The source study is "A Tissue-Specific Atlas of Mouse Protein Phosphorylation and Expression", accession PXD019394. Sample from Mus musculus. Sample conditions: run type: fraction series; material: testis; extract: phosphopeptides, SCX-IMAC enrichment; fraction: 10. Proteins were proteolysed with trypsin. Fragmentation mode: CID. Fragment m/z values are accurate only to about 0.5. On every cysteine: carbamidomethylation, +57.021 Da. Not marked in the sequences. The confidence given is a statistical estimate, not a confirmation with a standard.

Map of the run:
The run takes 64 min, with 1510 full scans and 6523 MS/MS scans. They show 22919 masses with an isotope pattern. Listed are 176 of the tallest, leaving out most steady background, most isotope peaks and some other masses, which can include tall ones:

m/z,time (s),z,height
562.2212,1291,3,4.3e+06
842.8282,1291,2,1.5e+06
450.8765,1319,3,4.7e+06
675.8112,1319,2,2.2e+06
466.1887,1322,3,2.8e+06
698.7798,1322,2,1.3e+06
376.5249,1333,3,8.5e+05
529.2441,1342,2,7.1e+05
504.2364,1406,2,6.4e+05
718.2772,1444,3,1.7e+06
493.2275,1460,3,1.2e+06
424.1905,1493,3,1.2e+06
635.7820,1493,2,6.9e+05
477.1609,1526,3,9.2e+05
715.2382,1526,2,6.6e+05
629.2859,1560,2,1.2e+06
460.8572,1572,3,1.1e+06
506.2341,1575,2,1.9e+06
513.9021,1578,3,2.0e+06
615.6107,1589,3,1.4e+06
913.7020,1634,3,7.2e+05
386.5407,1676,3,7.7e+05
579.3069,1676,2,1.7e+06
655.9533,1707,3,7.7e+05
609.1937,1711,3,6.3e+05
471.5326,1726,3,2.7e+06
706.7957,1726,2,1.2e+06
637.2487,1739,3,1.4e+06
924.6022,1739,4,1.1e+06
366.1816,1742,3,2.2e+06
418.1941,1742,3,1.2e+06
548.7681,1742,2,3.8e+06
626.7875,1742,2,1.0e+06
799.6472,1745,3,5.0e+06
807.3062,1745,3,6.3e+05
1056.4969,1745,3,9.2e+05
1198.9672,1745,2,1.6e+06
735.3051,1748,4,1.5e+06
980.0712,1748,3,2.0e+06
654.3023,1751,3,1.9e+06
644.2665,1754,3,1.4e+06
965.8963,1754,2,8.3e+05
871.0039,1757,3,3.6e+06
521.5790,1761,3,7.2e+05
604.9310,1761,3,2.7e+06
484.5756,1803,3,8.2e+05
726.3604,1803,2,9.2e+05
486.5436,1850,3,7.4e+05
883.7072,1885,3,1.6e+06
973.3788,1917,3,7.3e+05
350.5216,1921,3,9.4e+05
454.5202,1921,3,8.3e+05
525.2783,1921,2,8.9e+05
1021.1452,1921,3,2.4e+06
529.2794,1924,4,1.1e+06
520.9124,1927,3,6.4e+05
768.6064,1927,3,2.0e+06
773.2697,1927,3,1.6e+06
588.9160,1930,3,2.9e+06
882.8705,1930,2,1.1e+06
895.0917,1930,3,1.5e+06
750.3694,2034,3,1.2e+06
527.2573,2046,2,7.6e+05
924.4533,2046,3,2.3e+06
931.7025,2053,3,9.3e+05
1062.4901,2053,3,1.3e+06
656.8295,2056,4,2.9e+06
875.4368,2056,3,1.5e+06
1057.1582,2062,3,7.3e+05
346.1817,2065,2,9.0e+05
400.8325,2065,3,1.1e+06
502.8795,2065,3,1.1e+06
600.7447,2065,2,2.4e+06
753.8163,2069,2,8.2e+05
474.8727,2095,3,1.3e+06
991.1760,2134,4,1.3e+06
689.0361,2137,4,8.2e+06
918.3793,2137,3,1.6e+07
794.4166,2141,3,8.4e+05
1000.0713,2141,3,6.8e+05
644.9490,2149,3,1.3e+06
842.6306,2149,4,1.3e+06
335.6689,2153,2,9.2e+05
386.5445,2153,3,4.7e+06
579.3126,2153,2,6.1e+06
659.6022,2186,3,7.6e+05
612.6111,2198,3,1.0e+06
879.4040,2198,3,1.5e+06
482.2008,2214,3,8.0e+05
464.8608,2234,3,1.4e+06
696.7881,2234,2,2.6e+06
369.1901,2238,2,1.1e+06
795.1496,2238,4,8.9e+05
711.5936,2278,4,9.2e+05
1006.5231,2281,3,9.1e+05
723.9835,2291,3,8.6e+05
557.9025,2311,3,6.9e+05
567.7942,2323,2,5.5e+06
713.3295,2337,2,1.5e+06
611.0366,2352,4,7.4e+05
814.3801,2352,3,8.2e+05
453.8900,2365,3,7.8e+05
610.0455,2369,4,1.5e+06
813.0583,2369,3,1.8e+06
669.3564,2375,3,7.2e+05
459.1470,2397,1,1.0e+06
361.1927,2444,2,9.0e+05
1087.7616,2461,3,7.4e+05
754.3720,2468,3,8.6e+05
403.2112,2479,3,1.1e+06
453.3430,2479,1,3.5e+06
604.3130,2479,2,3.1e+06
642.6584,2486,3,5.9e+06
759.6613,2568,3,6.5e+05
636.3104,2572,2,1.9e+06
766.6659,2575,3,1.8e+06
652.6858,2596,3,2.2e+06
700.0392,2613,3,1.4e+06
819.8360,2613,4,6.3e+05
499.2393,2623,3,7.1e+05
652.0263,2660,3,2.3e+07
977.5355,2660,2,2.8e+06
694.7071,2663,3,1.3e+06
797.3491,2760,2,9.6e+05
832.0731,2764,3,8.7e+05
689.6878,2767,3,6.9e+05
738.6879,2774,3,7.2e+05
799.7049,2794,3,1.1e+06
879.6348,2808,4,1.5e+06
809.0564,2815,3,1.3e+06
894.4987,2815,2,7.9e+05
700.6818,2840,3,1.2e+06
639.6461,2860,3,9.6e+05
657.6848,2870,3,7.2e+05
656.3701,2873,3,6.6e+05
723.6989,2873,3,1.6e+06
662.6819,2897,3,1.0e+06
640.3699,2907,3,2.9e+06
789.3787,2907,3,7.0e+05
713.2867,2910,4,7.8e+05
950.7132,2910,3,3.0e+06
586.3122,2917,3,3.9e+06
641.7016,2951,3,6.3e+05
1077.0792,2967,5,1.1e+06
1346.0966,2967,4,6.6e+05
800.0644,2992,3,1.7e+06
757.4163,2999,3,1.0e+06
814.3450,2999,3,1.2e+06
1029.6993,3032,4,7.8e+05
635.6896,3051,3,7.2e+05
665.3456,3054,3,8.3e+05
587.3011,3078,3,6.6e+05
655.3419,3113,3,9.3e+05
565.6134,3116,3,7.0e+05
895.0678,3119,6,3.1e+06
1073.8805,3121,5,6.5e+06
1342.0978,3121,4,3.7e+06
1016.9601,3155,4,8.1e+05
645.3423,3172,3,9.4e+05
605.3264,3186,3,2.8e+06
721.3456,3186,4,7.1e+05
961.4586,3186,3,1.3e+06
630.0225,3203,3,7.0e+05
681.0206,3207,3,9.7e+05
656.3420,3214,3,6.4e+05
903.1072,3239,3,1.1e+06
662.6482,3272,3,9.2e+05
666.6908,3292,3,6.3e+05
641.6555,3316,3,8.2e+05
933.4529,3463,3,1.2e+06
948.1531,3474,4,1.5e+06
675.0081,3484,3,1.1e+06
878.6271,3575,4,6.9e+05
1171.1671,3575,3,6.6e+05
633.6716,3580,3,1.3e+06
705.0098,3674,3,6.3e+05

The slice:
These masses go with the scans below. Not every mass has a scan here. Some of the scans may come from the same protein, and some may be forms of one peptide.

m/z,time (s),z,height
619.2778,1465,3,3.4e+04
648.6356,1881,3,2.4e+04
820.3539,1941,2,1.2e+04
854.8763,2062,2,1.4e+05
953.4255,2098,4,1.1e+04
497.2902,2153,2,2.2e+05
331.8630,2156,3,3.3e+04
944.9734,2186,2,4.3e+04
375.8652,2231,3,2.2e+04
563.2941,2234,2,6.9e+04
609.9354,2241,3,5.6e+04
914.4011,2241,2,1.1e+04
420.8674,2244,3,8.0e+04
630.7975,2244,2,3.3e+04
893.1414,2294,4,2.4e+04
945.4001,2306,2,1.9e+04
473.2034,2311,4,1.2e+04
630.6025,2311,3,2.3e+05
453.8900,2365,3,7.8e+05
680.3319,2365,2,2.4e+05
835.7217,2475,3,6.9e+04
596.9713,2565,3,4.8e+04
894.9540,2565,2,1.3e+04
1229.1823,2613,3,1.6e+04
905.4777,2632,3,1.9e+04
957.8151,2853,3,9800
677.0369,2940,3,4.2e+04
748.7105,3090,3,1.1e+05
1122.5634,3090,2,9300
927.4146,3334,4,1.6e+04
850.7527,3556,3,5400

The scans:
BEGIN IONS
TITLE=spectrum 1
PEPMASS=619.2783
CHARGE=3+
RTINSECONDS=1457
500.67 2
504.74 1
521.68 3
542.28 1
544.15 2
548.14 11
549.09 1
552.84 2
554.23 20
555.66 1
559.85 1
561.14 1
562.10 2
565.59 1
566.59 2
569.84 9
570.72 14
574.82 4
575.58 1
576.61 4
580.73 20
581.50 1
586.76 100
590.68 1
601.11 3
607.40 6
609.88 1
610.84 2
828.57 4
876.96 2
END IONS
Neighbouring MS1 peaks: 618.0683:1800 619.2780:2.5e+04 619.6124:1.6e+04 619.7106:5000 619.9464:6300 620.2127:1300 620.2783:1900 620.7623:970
Explained peaks: no ion series assigned
Proposed sequence: no peptide assigned

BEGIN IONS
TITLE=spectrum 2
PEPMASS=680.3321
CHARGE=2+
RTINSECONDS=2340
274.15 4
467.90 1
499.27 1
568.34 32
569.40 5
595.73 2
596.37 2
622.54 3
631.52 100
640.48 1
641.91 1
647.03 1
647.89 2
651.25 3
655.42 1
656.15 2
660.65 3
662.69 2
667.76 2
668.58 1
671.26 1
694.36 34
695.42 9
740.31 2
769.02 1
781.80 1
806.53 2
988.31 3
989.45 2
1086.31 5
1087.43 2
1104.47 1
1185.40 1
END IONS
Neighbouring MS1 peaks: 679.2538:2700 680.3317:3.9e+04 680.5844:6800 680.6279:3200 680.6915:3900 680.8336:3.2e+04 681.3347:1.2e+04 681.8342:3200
Explained peaks: 274.15 [y(2)], 694.36 [y(6)], 568.34 [b(5)-98], 988.31 [b(9)-98], 631.52 [precursor-98^2+], 569.40 [b(5)-98 isotope], 695.42 [y(6) isotope], 989.45 [b(9)-98 isotope]
Proposed sequence: VRGWS[Phospho]PPPEVR [99%]

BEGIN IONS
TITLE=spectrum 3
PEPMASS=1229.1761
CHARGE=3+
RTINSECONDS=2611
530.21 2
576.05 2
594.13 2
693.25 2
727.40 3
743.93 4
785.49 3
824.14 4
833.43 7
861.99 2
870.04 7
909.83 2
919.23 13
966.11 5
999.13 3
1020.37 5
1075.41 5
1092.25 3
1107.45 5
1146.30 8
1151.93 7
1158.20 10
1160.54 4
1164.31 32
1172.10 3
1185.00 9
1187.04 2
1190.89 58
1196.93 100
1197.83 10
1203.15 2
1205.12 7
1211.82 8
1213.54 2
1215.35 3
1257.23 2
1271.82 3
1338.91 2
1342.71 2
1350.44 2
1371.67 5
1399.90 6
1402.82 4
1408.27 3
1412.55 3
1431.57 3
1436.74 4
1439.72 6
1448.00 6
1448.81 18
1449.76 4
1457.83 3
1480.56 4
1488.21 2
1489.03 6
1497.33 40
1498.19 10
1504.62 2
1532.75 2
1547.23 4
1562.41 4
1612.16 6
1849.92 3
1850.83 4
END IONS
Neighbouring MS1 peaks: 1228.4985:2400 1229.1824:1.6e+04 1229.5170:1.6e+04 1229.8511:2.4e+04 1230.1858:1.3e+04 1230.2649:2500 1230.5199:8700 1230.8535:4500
Explained peaks: 919.23 [y(15)^2+], 1448.81 [y(26)^2+], 1497.33 [y(27)^2+], 594.13 [b(5)], 693.25 [b(6)], 1342.71 [b(13)], 1849.92 [b(18)], 1402.82 [b(27)^2+], 1480.56 [b(28)^2+], 870.04 [y(15)-98^2+], 1399.90 [y(26)-98^2+], 1562.41 [y(29)-98^2+], 1431.57 [b(28)-98^2+], 1196.93 [precursor-98^3+], 1850.83 [b(18) isotope]
Proposed sequence: YSDVEVPASVTGHSFASDGDSGTCS[Phospho]PLRHS[Phospho]FQK [70%]; else YSDVEVPASVTGHSFASDGDSGT[Phospho]CSPLRHS[Phospho]FQK [5%]; else YSDVEVPASVTGHSFASDGDSGT[Phospho]CS[Phospho]PLRHSFQK [5%]
Localization is not certain.

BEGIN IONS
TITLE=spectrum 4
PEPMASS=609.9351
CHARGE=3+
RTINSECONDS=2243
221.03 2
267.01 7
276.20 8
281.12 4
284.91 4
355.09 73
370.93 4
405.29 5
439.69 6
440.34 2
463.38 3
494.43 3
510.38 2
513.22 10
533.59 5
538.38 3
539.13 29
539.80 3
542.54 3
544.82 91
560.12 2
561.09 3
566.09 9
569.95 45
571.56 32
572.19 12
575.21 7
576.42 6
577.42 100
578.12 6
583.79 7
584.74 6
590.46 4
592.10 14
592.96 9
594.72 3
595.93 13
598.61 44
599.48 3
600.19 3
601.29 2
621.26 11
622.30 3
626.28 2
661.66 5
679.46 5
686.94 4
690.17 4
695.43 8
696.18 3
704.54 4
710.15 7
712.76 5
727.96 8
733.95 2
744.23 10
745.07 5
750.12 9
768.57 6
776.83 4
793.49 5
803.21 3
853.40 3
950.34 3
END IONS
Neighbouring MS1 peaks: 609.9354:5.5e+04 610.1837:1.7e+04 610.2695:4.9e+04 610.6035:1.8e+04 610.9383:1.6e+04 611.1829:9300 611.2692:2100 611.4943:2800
Explained peaks: 276.20 [y(2)], 405.29 [y(3)], 621.26 [y(5)], 750.12 [y(6)], 439.69 [y(7)^2+], 513.22 [y(8)^2+], 569.95 [y(9)^2+], 793.49 [y(12)^2+], 572.19 [y(13)^3+], 690.17 [b(5)], 803.21 [b(6)], 950.34 [b(7)], 776.83 [b(12)^2+], 744.23 [y(12)-98^2+], 566.09 [y(13)-18^3+], 560.12 [b(4)-17], 592.10 [b(5)-98], 598.61 [b(10)-98^2+], 727.96 [b(12)-98^2+], 577.42 [precursor-98^3+], 622.30 [y(5) isotope]
Proposed sequence: NKS[Phospho]S[Phospho]LLFKESEETR [99%]

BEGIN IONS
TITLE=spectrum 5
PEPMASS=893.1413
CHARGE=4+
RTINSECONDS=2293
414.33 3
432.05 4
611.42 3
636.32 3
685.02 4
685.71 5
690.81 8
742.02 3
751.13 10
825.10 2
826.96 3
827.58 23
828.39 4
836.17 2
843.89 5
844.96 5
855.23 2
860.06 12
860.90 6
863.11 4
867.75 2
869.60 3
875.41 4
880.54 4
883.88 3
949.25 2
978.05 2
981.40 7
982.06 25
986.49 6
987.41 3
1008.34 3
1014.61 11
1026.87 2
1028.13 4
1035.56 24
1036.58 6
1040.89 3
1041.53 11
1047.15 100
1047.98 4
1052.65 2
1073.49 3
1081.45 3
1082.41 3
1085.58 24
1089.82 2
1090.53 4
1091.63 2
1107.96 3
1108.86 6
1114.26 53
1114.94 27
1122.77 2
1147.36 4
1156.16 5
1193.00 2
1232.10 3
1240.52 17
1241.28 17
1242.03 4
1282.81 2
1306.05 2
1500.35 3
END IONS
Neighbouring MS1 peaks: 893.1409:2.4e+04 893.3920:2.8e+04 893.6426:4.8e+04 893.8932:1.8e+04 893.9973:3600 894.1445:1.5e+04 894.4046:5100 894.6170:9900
Explained peaks: 1035.56 [y(18)^2+], 827.58 [y(22)^3+], 1014.61 [y(27)^3+], 1047.15 [y(28)^3+], 1085.58 [y(29)^3+], 1114.26 [y(30)^3+], 432.05 [b(4)], 1090.53 [b(10)], 751.13 [b(14)^2+], 986.49 [y(18)-98^2+], 1073.49 [b(10)-17], 1240.52 [y(22)^2+ or b(12)-18], 1241.28 [b(23)-98^2+ or y(23)-98^2+], 1091.63 [b(10) isotope]
Proposed sequence: NDSDPVPEHVPAELPEEKTES[Phospho]PTQPSDTDKNS [60%]; else NDSDPVPEHVPAELPEEKT[Phospho]ESPTQPSDTDKNS [10%]; else NDSDPVPEHVPAELPEEKTESPT[Phospho]QPSDTDKNS [10%]; else NDSDPVPEHVPAELPEEKTESPTQPSDTDKNS[Phospho] [5%]
Localization is not certain.

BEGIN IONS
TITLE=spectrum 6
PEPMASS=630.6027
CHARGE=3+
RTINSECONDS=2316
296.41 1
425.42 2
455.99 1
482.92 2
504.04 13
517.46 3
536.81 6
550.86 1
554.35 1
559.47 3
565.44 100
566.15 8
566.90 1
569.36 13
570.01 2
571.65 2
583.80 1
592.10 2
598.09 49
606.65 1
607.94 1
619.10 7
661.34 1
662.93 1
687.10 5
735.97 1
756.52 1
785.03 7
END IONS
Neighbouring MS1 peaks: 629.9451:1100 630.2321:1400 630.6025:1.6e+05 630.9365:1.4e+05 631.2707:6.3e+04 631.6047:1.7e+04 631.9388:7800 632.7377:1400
Explained peaks: 425.42 [y(6)^2+], 566.15 [y(8)^2+], 785.03 [y(12)^2+], 569.36 [y(13)^3+], 517.46 [y(8)-98^2+], 661.34 [b(7)-98], 536.81 [b(10)-98^2+], 598.09 [precursor-98^3+]
Proposed sequence: ALHGAQT[Phospho]S[Phospho]DEERFLR [99%]

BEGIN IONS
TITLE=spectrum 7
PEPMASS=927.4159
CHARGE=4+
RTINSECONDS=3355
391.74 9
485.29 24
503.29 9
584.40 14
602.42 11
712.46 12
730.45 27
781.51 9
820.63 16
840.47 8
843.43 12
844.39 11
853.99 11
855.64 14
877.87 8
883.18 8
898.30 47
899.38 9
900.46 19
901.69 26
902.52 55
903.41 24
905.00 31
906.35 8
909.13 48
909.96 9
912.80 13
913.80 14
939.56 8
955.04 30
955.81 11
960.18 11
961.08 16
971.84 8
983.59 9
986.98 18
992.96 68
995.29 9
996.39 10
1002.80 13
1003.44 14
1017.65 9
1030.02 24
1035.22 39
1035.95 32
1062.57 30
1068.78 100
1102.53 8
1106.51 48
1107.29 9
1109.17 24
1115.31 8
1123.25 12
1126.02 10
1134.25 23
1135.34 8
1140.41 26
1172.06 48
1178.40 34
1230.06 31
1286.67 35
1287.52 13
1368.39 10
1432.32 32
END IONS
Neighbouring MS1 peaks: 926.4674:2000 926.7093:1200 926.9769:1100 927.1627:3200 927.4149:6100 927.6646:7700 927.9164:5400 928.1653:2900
Explained peaks: 503.29 [y(4)], 602.42 [y(5)], 730.45 [y(6)], 843.43 [y(7)], 1106.51 [y(18)^2+], 1003.44 [b(10)], 1230.06 [b(22)^2+], 820.63 [b(22)^3+], 1286.67 [b(23)^2+], 1368.39 [b(24)^2+], 1432.32 [b(25)^2+], 955.04 [b(25)^3+], 1068.78 [b(28)^3+], 1140.41 [b(30)^3+], 485.29 [y(4)-18], 584.40 [y(5)-18], 712.46 [y(6)-18], 961.08 [b(18)-98^2+], 992.96 [y(16)^2+ or b(26)^3+], 902.52 [precursor-98^4+]
Proposed sequence: RKGSDDDGGDS[Phospho]PVQDIDT[Phospho]PEVDLYQLQVNTLR selected as M+1 [70%]; else RKGS[Phospho]DDDGGDS[Phospho]PVQDIDTPEVDLYQLQVNTLR selected as M+1 [15%]
Localization is not certain.

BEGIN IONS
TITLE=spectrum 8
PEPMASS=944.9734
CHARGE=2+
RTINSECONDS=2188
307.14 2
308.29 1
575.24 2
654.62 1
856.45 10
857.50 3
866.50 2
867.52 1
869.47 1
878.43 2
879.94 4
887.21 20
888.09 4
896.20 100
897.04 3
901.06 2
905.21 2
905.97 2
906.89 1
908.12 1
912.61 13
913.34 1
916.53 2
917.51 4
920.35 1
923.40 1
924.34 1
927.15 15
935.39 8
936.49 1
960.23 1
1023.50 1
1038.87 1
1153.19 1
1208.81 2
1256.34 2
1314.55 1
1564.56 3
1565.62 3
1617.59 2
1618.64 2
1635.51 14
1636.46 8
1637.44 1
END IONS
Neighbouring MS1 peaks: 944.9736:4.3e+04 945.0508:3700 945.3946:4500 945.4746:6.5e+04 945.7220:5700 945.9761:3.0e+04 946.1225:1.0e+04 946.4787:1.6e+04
Explained peaks: no ion series assigned
Proposed sequence: no peptide assigned

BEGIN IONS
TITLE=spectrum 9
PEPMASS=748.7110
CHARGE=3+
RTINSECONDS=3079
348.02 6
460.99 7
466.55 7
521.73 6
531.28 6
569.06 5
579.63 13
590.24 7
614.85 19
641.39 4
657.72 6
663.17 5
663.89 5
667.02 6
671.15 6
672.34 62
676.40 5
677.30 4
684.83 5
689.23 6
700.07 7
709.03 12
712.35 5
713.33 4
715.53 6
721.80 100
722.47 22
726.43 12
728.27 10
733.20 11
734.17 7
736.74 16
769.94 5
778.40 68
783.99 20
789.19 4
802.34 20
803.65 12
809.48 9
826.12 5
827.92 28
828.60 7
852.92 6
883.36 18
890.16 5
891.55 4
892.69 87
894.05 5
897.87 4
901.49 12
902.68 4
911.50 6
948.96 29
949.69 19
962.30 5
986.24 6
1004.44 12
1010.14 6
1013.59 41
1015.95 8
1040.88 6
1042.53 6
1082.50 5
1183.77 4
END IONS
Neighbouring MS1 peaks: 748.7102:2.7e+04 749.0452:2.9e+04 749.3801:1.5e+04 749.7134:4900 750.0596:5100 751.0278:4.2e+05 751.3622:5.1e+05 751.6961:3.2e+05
Explained peaks: 1042.53 [y(9)], 579.63 [y(10)^2+], 614.85 [y(11)^2+], 672.34 [y(12)^2+], 721.80 [y(13)^2+], 778.40 [y(14)^2+], 827.92 [y(15)^2+], 892.69 [y(16)^2+], 948.96 [y(17)^2+], 1013.59 [y(18)^2+], 348.02 [b(3)], 590.24 [b(5)], 689.23 [b(6)], 802.34 [b(7)], 901.49 [b(8)], 1004.44 [y(18)-18^2+], 883.36 [b(8)-18 or y(16)-18^2+], 902.68 [b(8) isotope]
Proposed sequence: SMEIEVLVDADPVVDNSQKR [99%]

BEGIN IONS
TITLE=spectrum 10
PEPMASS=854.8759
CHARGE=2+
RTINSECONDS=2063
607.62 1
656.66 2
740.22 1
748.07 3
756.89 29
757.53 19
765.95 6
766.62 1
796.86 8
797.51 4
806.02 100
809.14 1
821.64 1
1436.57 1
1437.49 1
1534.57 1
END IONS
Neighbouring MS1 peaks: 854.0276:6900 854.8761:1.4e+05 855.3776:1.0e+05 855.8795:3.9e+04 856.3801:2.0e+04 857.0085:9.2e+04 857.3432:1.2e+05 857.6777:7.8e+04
Explained peaks: 1534.57 [b(13)], 1436.57 [b(13)-98], 806.02 [precursor-98^2+], 1437.49 [b(13)-98 isotope]
Proposed sequence: [Gln->pyro-Glu]-QSVVYGGKS[Phospho]T[Phospho]IRDR [50%]; else [Gln->pyro-Glu]-QSVVY[Phospho]GGKST[Phospho]IRDR [15%]; else [Gln->pyro-Glu]-QSVVY[Phospho]GGKS[Phospho]TIRDR [10%]; else [Gln->pyro-Glu]-QS[Phospho]VVYGGKST[Phospho]IRDR [5%]
Localization is not certain.

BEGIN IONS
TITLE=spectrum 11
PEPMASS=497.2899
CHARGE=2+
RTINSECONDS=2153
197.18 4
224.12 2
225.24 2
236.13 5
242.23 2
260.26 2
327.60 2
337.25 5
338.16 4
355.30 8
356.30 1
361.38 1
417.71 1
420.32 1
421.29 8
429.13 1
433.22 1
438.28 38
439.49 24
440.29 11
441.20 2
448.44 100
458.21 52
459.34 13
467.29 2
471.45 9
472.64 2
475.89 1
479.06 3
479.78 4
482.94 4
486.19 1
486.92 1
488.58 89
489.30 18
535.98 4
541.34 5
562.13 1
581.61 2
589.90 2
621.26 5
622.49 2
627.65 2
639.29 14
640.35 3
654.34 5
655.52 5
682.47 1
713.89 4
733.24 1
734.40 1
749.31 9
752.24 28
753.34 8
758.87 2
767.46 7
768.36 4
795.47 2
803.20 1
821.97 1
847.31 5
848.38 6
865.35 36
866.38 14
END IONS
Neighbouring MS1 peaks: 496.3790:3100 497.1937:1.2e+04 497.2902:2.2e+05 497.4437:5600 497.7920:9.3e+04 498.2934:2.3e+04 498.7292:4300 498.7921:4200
Explained peaks: 458.21 [y(4)], 639.29 [y(5)], 752.24 [y(6)], 865.35 [y(7)], 355.30 [b(3)], 541.34 [y(5)-98], 621.26 [y(5)-18], 654.34 [y(6)-98], 327.60 [y(6)-98^2+], 767.46 [y(7)-98], 848.38 [y(7)-17], 337.25 [b(3)-18], 438.28 [b(4)-98], 749.31 [b(7)-98], 448.44 [precursor-98^2+], 488.58 [precursor-18^2+], 356.30 [b(3) isotope], 459.34 [y(4) isotope], 640.35 [y(5) isotope], 753.34 [y(6) isotope], 768.36 [y(7)-98 isotope], 866.38 [y(7) isotope]
Proposed sequence: KILT[Phospho]PTLK [99%]

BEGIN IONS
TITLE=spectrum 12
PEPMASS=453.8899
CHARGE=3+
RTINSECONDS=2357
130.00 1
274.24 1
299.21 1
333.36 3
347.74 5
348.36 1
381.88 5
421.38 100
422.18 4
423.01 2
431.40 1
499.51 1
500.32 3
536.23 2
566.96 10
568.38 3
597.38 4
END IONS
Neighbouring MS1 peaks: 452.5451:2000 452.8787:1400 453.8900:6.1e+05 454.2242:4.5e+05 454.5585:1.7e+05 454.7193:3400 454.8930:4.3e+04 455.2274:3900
Explained peaks: 500.32 [y(4)], 597.38 [y(5)], 347.74 [y(6)^2+], 568.38 [b(5)-98], 333.36 [b(6)-98^2+], 381.88 [b(7)-98^2+], 421.38 [precursor-98^3+]
Proposed sequence: VRGWS[Phospho]PPPEVR [99%]

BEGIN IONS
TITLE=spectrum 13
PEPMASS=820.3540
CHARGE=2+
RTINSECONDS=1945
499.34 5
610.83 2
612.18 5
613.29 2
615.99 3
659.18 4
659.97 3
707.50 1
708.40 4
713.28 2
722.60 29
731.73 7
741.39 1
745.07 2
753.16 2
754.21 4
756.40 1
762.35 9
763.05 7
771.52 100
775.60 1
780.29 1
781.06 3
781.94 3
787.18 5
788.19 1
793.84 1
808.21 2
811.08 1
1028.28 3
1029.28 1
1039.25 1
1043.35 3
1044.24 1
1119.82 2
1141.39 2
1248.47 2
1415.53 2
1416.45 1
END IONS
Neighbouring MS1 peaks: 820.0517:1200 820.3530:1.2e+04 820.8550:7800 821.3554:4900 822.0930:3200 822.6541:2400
Explained peaks: 499.34 [y(4)], 612.18 [y(5)], 708.40 [y(11)^2+], 1028.28 [b(8)], 1141.39 [b(9)], 615.99 [y(10)-18^2+], 659.18 [y(11)-98^2+], 1043.35 [b(9)-98], 771.52 [precursor-98^2+], 613.29 [y(5) isotope], 1029.28 [b(8) isotope], 1044.24 [b(9)-98 isotope]
Proposed sequence: SHS[Phospho]ES[Phospho]PSRLPINR [50%]; else SHSES[Phospho]PS[Phospho]RLPINR [20%]; else SHS[Phospho]ESPS[Phospho]RLPINR [15%]
Localization is not certain.

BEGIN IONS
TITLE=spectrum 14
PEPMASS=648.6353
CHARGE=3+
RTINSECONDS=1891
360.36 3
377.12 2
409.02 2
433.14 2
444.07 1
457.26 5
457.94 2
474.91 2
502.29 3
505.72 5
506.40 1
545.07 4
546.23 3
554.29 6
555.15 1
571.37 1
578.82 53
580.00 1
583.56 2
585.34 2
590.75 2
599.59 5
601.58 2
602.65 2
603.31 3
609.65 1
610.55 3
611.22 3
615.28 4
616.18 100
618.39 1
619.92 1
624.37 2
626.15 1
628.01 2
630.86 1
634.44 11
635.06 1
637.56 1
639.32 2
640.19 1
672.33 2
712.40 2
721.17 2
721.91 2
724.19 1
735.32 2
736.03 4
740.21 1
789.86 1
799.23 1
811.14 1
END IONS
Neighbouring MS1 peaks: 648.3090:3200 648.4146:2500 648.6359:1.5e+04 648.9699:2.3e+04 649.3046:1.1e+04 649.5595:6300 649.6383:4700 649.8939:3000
Explained peaks: no ion series assigned
Proposed sequence: not identified

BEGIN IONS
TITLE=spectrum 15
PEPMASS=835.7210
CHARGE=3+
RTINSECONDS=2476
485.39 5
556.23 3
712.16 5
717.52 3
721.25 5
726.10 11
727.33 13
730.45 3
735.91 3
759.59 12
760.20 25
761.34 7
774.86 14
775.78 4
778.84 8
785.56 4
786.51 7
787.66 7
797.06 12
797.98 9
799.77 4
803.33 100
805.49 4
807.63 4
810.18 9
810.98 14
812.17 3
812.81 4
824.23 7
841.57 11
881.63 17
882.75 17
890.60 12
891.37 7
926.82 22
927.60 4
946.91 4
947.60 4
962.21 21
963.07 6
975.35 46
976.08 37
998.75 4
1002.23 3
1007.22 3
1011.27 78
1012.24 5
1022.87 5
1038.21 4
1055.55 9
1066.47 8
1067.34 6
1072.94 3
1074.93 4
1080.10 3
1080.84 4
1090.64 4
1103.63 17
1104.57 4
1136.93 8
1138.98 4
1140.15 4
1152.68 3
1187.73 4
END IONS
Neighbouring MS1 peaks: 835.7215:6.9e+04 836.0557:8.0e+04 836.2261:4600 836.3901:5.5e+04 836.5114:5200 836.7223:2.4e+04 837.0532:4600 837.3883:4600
Explained peaks: 774.86 [y(13)^2+], 890.60 [y(15)^2+], 946.91 [y(16)^2+], 975.35 [y(17)^2+], 1011.27 [y(18)^2+], 1103.63 [y(20)^2+], 1138.98 [y(21)^2+], 556.23 [b(6)], 1080.10 [b(20)^2+], 1136.93 [b(21)^2+], 841.57 [y(15)-98^2+], 881.63 [y(15)-18^2+], 926.82 [y(17)-98^2+], 962.21 [y(18)-98^2+], 810.18 [y(14)^2+ or b(16)^2+], 803.33 [precursor-98^3+]
Proposed sequence: LDAGQAGLCAPHPSMLS[Phospho]KEDISK [50%]; else LDAGQAGLCAPHPS[Phospho]MLSKEDISK [25%]; else LDAGQAGLCAPHPSMLSKEDIS[Phospho]K [20%]
Localization is not certain.

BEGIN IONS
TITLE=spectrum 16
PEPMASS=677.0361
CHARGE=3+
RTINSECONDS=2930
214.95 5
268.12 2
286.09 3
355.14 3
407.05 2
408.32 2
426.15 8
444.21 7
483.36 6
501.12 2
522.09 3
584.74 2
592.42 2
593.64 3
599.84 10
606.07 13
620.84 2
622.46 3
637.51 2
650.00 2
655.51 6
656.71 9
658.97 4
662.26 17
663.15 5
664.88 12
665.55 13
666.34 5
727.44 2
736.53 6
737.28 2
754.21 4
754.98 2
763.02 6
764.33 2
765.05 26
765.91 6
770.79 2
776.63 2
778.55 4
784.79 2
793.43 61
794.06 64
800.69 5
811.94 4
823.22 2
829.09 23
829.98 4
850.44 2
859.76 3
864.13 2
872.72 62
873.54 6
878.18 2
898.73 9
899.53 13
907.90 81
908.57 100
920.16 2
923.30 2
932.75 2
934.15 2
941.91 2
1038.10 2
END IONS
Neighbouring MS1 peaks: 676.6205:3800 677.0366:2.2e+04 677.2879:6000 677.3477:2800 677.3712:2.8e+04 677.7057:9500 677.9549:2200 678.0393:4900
Explained peaks: 592.42 [y(5)], 736.53 [y(13)^2+], 765.05 [y(14)^2+], 793.43 [y(15)^2+], 829.09 [y(16)^2+], 872.72 [y(17)^2+], 907.90 [y(18)^2+], 286.09 [b(3)], 444.21 [b(5)], 501.12 [b(6)], 655.51 [b(8)], 662.26 [b(14)^2+], 599.84 [y(18)-18^3+], 268.12 [b(3)-18], 355.14 [b(4)-18], 426.15 [b(5)-18]
Proposed sequence: TLASAGGPDNLVLLDPGKYK [99%]

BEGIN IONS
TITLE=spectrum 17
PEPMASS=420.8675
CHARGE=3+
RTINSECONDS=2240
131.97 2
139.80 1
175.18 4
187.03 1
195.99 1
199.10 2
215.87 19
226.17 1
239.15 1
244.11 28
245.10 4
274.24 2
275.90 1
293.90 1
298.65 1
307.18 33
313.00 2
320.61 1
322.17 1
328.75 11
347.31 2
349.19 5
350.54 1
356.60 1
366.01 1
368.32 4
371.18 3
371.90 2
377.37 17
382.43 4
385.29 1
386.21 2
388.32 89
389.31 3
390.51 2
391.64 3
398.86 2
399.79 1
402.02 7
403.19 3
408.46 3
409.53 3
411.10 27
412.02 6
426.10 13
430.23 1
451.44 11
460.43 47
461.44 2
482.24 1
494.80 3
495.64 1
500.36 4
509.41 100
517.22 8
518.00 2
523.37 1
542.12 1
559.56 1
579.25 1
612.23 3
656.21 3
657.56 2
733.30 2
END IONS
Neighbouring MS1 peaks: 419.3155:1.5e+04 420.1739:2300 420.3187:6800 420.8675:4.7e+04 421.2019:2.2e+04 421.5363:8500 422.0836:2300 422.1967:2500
Explained peaks: 175.18 [y(1)], 215.87 [y(3)^2+], 328.75 [y(5)^2+], 377.37 [y(6)^2+], 426.10 [y(7)^2+], 509.41 [y(8)^2+], 244.11 [b(2)], 411.10 [b(3)], 460.43 [y(8)-98^2+], 307.18 [y(8)-98^3+], 733.30 [b(7)-98], 494.80 [b(9)-98^2+], 388.32 [precursor-98^3+], 412.02 [b(3) isotope]
Proposed sequence: GWS[Phospho]PPPEVRR [99%]

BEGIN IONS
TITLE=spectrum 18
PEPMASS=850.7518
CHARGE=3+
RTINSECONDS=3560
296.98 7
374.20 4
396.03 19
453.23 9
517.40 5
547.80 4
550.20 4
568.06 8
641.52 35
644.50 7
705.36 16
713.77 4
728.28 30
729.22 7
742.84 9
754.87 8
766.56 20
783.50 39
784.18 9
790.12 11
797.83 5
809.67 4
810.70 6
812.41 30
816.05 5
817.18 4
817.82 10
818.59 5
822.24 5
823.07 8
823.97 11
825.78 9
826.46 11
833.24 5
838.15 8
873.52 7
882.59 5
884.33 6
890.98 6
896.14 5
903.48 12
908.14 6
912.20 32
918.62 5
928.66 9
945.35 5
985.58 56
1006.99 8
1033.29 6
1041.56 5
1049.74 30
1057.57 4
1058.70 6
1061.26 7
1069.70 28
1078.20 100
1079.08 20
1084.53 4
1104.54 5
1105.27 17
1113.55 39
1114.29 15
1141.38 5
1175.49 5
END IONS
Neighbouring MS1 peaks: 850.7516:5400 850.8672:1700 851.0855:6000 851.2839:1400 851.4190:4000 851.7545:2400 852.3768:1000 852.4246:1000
Explained peaks: 641.52 [y(11)^2+], 705.36 [y(12)^2+], 754.87 [y(13)^2+], 912.20 [y(16)^2+], 985.58 [y(17)^2+], 1049.74 [y(18)^2+], 1078.20 [y(19)^2+], 1113.55 [y(20)^2+], 742.84 [y(20)^3+], 766.56 [y(21)^3+], 790.12 [y(22)^3+], 396.03 [b(5)], 453.23 [b(6)], 728.28 [b(8)], 729.22 [b(8) isotope]
Proposed sequence: [Gln->pyro-Glu]-QAAAAGQFLSNVQFTHAFSSDLTR [99%]

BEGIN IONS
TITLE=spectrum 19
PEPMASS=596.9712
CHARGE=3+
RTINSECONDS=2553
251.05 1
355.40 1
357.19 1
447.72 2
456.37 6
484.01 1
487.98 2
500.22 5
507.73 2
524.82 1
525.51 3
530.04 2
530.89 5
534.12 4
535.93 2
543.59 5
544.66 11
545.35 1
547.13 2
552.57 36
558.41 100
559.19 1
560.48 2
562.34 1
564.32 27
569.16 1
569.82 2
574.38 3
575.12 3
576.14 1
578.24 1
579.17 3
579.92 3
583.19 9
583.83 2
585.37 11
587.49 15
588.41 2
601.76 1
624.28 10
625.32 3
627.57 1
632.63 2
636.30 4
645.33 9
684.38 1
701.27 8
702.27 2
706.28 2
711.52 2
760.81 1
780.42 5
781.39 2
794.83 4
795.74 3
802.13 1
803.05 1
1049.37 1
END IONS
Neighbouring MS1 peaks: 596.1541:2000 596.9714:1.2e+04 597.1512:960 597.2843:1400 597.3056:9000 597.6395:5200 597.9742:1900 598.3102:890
Explained peaks: 500.22 [y(4)], 587.49 [y(5)], 456.37 [y(8)^2+], 583.19 [y(10)^2+], 624.28 [b(6)], 544.66 [b(10)^2+], 645.33 [b(12)^2+], 574.38 [y(10)-18^2+], 780.42 [b(8)-98], 552.57 [b(11)-98^2+], 636.30 [b(12)-18^2+], 564.32 [precursor-98^3+], 588.41 [y(5) isotope], 625.32 [b(6) isotope], 781.39 [b(8)-98 isotope]
Proposed sequence: RIPSAVSS[Phospho]PLNSPLDR [90%]; else RIPSAVS[Phospho]SPLNSPLDR [5%]
Localization is not certain.

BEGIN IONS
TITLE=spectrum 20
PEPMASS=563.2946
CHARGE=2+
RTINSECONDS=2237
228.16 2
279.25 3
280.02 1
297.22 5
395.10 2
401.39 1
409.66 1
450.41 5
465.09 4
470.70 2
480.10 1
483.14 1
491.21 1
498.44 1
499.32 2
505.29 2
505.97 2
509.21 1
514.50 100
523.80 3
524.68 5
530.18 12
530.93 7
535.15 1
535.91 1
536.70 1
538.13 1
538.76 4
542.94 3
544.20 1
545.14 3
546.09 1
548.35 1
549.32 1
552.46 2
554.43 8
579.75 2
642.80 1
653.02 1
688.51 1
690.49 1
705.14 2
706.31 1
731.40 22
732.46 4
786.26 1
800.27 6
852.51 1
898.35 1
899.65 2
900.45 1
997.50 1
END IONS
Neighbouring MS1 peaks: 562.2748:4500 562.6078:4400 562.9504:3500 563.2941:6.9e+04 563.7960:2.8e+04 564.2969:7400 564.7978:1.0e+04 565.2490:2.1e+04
Explained peaks: 731.40 [y(7)], 705.14 [b(7)], 800.27 [y(8)-98], 899.65 [y(9)-98], 297.22 [b(3)-98], 514.50 [precursor-98^2+], 554.43 [precursor-18^2+], 706.31 [b(7) isotope], 732.46 [y(7) isotope], 900.45 [y(9)-98 isotope]
Proposed sequence: KVS[Phospho]PGGVFVR [99%]

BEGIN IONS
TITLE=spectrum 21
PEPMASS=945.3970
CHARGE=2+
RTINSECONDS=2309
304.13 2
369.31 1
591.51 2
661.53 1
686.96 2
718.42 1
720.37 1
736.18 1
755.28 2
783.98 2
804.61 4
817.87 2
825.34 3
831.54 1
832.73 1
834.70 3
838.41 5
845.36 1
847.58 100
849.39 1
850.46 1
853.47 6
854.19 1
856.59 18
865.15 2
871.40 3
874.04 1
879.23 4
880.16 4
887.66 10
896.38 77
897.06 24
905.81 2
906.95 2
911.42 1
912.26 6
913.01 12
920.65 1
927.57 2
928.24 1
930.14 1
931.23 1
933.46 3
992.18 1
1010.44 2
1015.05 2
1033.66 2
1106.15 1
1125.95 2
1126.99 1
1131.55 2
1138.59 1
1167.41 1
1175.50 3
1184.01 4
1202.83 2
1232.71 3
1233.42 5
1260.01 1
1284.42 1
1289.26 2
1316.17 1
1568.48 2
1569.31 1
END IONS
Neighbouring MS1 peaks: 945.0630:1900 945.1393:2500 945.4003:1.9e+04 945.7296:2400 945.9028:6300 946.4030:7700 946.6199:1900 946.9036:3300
Explained peaks: 591.51 [y(4)], 1568.48 [y(12)], 853.47 [y(13)^2+], 804.61 [y(13)-98^2+], 896.38 [precursor-98^2+], 1569.31 [y(12) isotope]
Proposed sequence: ALHGAQT[Phospho]S[Phospho]DEERFLR [90%]

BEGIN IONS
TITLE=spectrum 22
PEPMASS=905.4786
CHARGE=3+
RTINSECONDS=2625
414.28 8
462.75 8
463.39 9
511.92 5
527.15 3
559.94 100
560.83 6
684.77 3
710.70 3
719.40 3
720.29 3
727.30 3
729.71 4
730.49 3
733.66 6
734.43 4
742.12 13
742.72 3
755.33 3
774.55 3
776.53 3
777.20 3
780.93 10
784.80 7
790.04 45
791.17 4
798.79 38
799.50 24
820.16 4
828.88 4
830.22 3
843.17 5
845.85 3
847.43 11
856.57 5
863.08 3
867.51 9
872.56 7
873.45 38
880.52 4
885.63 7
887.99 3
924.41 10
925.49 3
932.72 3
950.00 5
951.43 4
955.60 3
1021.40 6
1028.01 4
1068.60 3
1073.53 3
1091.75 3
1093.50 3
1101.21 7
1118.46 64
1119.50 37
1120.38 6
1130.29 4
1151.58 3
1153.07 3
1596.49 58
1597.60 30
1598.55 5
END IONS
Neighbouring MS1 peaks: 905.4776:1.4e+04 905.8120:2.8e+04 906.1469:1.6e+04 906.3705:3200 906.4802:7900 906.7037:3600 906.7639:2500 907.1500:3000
Explained peaks: 414.28 [y(9)^2+], 924.41 [y(10)], 462.75 [y(10)^2+], 1021.40 [y(11)], 1118.46 [y(12)], 559.94 [y(12)^2+], 742.12 [b(14)^2+], 1596.49 [b(15)], 798.79 [b(15)^2+], 847.43 [b(16)^2+], 790.04 [b(15)-18^2+], 925.49 [y(10) isotope], 1119.50 [y(12) isotope], 1597.60 [b(15) isotope]
Proposed sequence: LIHSGTGLLDTCSQIPPPPPSSAVAAK [60%]

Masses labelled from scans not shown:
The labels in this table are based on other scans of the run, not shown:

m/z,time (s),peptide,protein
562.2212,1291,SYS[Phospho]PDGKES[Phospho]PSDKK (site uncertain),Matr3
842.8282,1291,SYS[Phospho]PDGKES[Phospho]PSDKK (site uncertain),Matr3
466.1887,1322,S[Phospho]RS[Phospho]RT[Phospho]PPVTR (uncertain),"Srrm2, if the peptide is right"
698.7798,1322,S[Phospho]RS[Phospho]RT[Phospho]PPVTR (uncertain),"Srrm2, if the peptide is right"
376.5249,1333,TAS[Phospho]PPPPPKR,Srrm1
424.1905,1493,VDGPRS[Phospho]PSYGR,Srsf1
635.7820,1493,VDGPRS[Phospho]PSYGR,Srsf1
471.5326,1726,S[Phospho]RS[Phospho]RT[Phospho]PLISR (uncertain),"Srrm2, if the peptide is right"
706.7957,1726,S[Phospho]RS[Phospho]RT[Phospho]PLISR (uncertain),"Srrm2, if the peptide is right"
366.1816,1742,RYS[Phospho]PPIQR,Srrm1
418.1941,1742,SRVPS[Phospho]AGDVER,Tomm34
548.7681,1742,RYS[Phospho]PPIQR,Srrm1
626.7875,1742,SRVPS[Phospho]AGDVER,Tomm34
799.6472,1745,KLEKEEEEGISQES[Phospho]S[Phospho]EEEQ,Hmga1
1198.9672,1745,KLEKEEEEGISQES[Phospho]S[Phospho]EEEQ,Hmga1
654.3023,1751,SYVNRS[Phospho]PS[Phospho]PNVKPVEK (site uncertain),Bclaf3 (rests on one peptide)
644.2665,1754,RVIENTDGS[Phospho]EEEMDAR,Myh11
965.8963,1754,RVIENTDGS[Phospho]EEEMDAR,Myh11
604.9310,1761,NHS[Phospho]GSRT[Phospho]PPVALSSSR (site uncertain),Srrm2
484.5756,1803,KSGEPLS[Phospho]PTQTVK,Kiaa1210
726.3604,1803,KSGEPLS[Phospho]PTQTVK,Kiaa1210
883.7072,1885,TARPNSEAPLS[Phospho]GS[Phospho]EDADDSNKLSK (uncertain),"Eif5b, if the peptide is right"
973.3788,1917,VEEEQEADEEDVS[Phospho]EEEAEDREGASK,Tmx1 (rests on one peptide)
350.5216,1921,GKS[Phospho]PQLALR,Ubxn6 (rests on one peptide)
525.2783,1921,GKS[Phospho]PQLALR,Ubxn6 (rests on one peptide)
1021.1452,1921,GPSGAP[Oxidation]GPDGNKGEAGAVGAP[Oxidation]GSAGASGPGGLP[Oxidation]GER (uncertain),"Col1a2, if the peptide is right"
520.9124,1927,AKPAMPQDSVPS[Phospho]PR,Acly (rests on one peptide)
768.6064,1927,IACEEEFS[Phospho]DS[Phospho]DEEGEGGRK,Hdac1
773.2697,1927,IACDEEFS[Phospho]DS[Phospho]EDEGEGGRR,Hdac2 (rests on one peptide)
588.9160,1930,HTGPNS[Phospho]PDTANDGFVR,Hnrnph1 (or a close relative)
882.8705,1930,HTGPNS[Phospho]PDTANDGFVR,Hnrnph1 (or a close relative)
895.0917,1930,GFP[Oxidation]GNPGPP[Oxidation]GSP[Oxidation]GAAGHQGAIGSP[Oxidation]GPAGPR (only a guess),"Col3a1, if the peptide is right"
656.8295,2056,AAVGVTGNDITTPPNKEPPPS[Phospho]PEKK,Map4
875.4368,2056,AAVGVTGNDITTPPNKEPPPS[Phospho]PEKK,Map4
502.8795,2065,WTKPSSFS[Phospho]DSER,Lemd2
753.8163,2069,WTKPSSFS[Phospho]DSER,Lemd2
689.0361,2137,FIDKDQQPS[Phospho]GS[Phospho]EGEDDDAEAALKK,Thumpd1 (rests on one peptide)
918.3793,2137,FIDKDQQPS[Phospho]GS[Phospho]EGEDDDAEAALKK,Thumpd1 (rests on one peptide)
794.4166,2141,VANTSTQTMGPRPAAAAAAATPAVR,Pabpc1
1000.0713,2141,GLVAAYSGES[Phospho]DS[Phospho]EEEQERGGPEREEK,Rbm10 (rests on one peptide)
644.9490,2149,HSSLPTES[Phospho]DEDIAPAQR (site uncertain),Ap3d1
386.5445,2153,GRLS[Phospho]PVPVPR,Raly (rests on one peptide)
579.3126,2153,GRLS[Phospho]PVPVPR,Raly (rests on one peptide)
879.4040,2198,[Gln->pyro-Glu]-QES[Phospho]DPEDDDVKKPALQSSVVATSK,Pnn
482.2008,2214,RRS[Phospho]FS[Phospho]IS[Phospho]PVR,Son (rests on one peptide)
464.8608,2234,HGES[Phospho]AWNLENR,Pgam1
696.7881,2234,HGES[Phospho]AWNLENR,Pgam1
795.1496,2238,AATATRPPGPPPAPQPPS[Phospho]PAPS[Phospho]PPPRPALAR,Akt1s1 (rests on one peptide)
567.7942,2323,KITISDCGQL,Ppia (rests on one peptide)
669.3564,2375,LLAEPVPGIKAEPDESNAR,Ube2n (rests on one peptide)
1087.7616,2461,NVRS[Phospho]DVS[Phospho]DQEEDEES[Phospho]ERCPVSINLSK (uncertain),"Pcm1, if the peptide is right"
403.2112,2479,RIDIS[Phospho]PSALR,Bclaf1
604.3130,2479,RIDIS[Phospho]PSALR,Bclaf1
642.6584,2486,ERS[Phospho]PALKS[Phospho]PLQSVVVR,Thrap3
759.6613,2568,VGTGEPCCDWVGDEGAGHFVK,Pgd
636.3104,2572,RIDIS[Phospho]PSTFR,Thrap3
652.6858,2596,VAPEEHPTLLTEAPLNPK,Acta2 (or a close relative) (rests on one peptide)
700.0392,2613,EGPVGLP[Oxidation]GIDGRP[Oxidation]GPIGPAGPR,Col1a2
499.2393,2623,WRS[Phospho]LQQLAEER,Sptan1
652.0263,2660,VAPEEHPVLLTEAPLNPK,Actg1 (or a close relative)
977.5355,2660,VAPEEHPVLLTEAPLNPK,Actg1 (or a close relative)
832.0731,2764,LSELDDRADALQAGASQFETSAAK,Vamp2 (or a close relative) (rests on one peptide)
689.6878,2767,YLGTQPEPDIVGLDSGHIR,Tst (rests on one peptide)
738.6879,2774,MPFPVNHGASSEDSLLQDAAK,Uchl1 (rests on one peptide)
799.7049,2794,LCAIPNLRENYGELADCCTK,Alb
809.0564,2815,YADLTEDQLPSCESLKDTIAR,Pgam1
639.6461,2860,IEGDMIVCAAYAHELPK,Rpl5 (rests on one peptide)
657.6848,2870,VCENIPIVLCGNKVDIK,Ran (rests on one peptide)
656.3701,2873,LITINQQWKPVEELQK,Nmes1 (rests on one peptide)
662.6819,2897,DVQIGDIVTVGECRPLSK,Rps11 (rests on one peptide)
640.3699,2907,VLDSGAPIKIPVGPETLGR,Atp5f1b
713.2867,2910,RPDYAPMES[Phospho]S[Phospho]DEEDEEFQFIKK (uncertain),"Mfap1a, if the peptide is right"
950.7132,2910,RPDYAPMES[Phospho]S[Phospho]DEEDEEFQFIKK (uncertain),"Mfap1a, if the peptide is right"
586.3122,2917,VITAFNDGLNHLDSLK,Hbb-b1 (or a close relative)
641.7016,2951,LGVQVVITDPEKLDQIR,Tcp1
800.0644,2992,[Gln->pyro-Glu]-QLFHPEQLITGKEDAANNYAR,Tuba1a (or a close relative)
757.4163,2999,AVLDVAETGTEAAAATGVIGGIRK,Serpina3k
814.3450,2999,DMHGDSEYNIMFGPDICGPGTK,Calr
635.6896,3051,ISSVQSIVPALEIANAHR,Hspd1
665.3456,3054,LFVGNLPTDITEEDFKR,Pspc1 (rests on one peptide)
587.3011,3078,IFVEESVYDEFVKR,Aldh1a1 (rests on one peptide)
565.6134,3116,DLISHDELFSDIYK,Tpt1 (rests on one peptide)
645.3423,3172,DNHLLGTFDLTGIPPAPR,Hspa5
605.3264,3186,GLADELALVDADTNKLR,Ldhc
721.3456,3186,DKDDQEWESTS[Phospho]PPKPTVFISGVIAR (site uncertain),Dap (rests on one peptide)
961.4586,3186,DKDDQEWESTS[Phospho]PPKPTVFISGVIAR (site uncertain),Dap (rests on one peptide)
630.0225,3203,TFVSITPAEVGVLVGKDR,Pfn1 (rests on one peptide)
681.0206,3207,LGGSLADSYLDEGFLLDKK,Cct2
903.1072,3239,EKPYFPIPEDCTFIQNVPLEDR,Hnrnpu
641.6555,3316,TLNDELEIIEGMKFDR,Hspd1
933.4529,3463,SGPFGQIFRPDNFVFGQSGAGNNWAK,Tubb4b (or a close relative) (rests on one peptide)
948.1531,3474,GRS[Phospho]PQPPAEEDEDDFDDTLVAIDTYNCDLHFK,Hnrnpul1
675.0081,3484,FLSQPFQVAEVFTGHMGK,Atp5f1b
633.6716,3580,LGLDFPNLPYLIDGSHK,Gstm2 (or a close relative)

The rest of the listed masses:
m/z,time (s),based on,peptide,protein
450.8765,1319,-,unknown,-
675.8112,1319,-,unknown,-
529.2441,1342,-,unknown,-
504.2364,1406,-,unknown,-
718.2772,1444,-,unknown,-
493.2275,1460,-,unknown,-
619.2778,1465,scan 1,unknown,-
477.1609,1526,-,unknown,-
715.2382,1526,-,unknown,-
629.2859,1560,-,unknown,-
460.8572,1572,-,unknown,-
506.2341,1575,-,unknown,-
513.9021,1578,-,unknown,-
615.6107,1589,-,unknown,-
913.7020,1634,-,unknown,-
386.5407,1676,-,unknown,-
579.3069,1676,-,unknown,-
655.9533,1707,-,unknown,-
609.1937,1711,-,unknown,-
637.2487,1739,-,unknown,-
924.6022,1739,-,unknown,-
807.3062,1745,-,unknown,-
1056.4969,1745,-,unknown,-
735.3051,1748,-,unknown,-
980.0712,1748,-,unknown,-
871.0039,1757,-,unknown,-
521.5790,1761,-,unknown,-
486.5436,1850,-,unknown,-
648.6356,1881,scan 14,unknown,-
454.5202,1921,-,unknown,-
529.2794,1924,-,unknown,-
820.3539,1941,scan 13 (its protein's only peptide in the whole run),SHS[Phospho]ES[Phospho]PSRLPINR (site uncertain),Apc (rests on one peptide)
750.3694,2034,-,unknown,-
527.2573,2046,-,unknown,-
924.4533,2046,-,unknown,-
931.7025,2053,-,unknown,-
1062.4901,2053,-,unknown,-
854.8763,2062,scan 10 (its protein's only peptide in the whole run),[Gln->pyro-Glu]-QSVVYGGKS[Phospho]T[Phospho]IRDR (site uncertain),Prpf31 (rests on one peptide)
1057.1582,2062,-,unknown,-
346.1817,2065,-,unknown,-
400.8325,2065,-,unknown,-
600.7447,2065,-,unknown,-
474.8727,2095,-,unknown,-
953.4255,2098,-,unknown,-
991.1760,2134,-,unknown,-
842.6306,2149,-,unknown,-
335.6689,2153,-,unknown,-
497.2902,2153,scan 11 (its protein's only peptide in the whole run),KILT[Phospho]PTLK,Eefsec (rests on one peptide)
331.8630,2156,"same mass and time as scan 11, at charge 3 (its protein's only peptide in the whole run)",KILT[Phospho]PTLK,Eefsec (rests on one peptide)
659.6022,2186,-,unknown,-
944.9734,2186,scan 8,unknown,-
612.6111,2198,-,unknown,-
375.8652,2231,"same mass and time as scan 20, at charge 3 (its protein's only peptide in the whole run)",KVS[Phospho]PGGVFVR,Ankrd42 (rests on one peptide)
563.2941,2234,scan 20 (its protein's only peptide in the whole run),KVS[Phospho]PGGVFVR,Ankrd42 (rests on one peptide)
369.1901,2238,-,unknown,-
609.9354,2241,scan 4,NKS[Phospho]S[Phospho]LLFKESEETR,Fnip1
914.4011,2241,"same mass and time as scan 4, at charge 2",NKS[Phospho]S[Phospho]LLFKESEETR,Fnip1
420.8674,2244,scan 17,GWS[Phospho]PPPEVRR,Acss2
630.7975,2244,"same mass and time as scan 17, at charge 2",GWS[Phospho]PPPEVRR,Acss2
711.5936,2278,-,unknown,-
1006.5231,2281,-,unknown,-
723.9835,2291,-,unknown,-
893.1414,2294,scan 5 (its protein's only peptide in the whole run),NDSDPVPEHVPAELPEEKTES[Phospho]PTQPSDTDKNS (site uncertain),Utp15 (rests on one peptide)
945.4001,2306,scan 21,ALHGAQT[Phospho]S[Phospho]DEERFLR,Slirp
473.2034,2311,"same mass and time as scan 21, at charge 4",ALHGAQT[Phospho]S[Phospho]DEERFLR,Slirp
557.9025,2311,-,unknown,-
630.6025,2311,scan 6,ALHGAQT[Phospho]S[Phospho]DEERFLR,Slirp
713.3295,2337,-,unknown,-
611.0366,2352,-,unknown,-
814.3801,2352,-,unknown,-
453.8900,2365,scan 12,VRGWS[Phospho]PPPEVR,Acss2
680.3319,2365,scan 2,VRGWS[Phospho]PPPEVR,Acss2
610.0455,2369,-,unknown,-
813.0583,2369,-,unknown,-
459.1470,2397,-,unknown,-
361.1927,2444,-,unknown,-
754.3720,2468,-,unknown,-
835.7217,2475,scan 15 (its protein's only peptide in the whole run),LDAGQAGLCAPHPSMLS[Phospho]KEDISK (site uncertain),Rgs12 (rests on one peptide)
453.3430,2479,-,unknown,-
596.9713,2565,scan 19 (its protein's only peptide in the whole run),RIPSAVSS[Phospho]PLNSPLDR (site uncertain),Nup153 (rests on one peptide)
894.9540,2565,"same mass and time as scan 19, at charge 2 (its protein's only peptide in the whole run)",RIPSAVSS[Phospho]PLNSPLDR (site uncertain),Nup153 (rests on one peptide)
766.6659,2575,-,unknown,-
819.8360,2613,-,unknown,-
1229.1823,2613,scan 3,YSDVEVPASVTGHSFASDGDSGTCS[Phospho]PLRHS[Phospho]FQK (uncertain),"Add1, if the peptide is right"
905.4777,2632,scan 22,LIHSGTGLLDTCSQIPPPPPSSAVAAK (uncertain),"Acot7, if the peptide is right"
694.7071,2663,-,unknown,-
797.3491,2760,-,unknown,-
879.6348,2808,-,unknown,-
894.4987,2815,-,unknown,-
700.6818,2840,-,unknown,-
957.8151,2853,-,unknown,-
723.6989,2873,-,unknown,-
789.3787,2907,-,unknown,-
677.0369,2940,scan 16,TLASAGGPDNLVLLDPGKYK,Add1
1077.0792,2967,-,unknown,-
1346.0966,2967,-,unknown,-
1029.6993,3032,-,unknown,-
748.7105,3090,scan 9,SMEIEVLVDADPVVDNSQKR,Acot7 (or a close relative)
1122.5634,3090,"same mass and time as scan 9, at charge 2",SMEIEVLVDADPVVDNSQKR,Acot7 (or a close relative)
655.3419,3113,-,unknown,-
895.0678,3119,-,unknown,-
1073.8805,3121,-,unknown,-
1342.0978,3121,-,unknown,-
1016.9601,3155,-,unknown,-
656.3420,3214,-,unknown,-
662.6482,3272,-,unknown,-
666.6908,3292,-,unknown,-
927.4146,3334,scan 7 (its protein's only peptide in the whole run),RKGSDDDGGDS[Phospho]PVQDIDT[Phospho]PEVDLYQLQVNTLR selected as M+1 (site uncertain),Sap30 (rests on one peptide)
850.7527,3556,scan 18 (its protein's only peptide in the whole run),[Gln->pyro-Glu]-QAAAAGQFLSNVQFTHAFSSDLTR,Tigar (rests on one peptide)
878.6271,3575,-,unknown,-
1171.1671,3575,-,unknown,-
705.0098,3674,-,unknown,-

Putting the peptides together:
- Scans 2, 12 and 17: 2 peptides of Acetyl-coenzyme A synthetase, cytoplasmic (Acss2, Q9QXG4). These scans cover residues 26-37 of its 701 residues.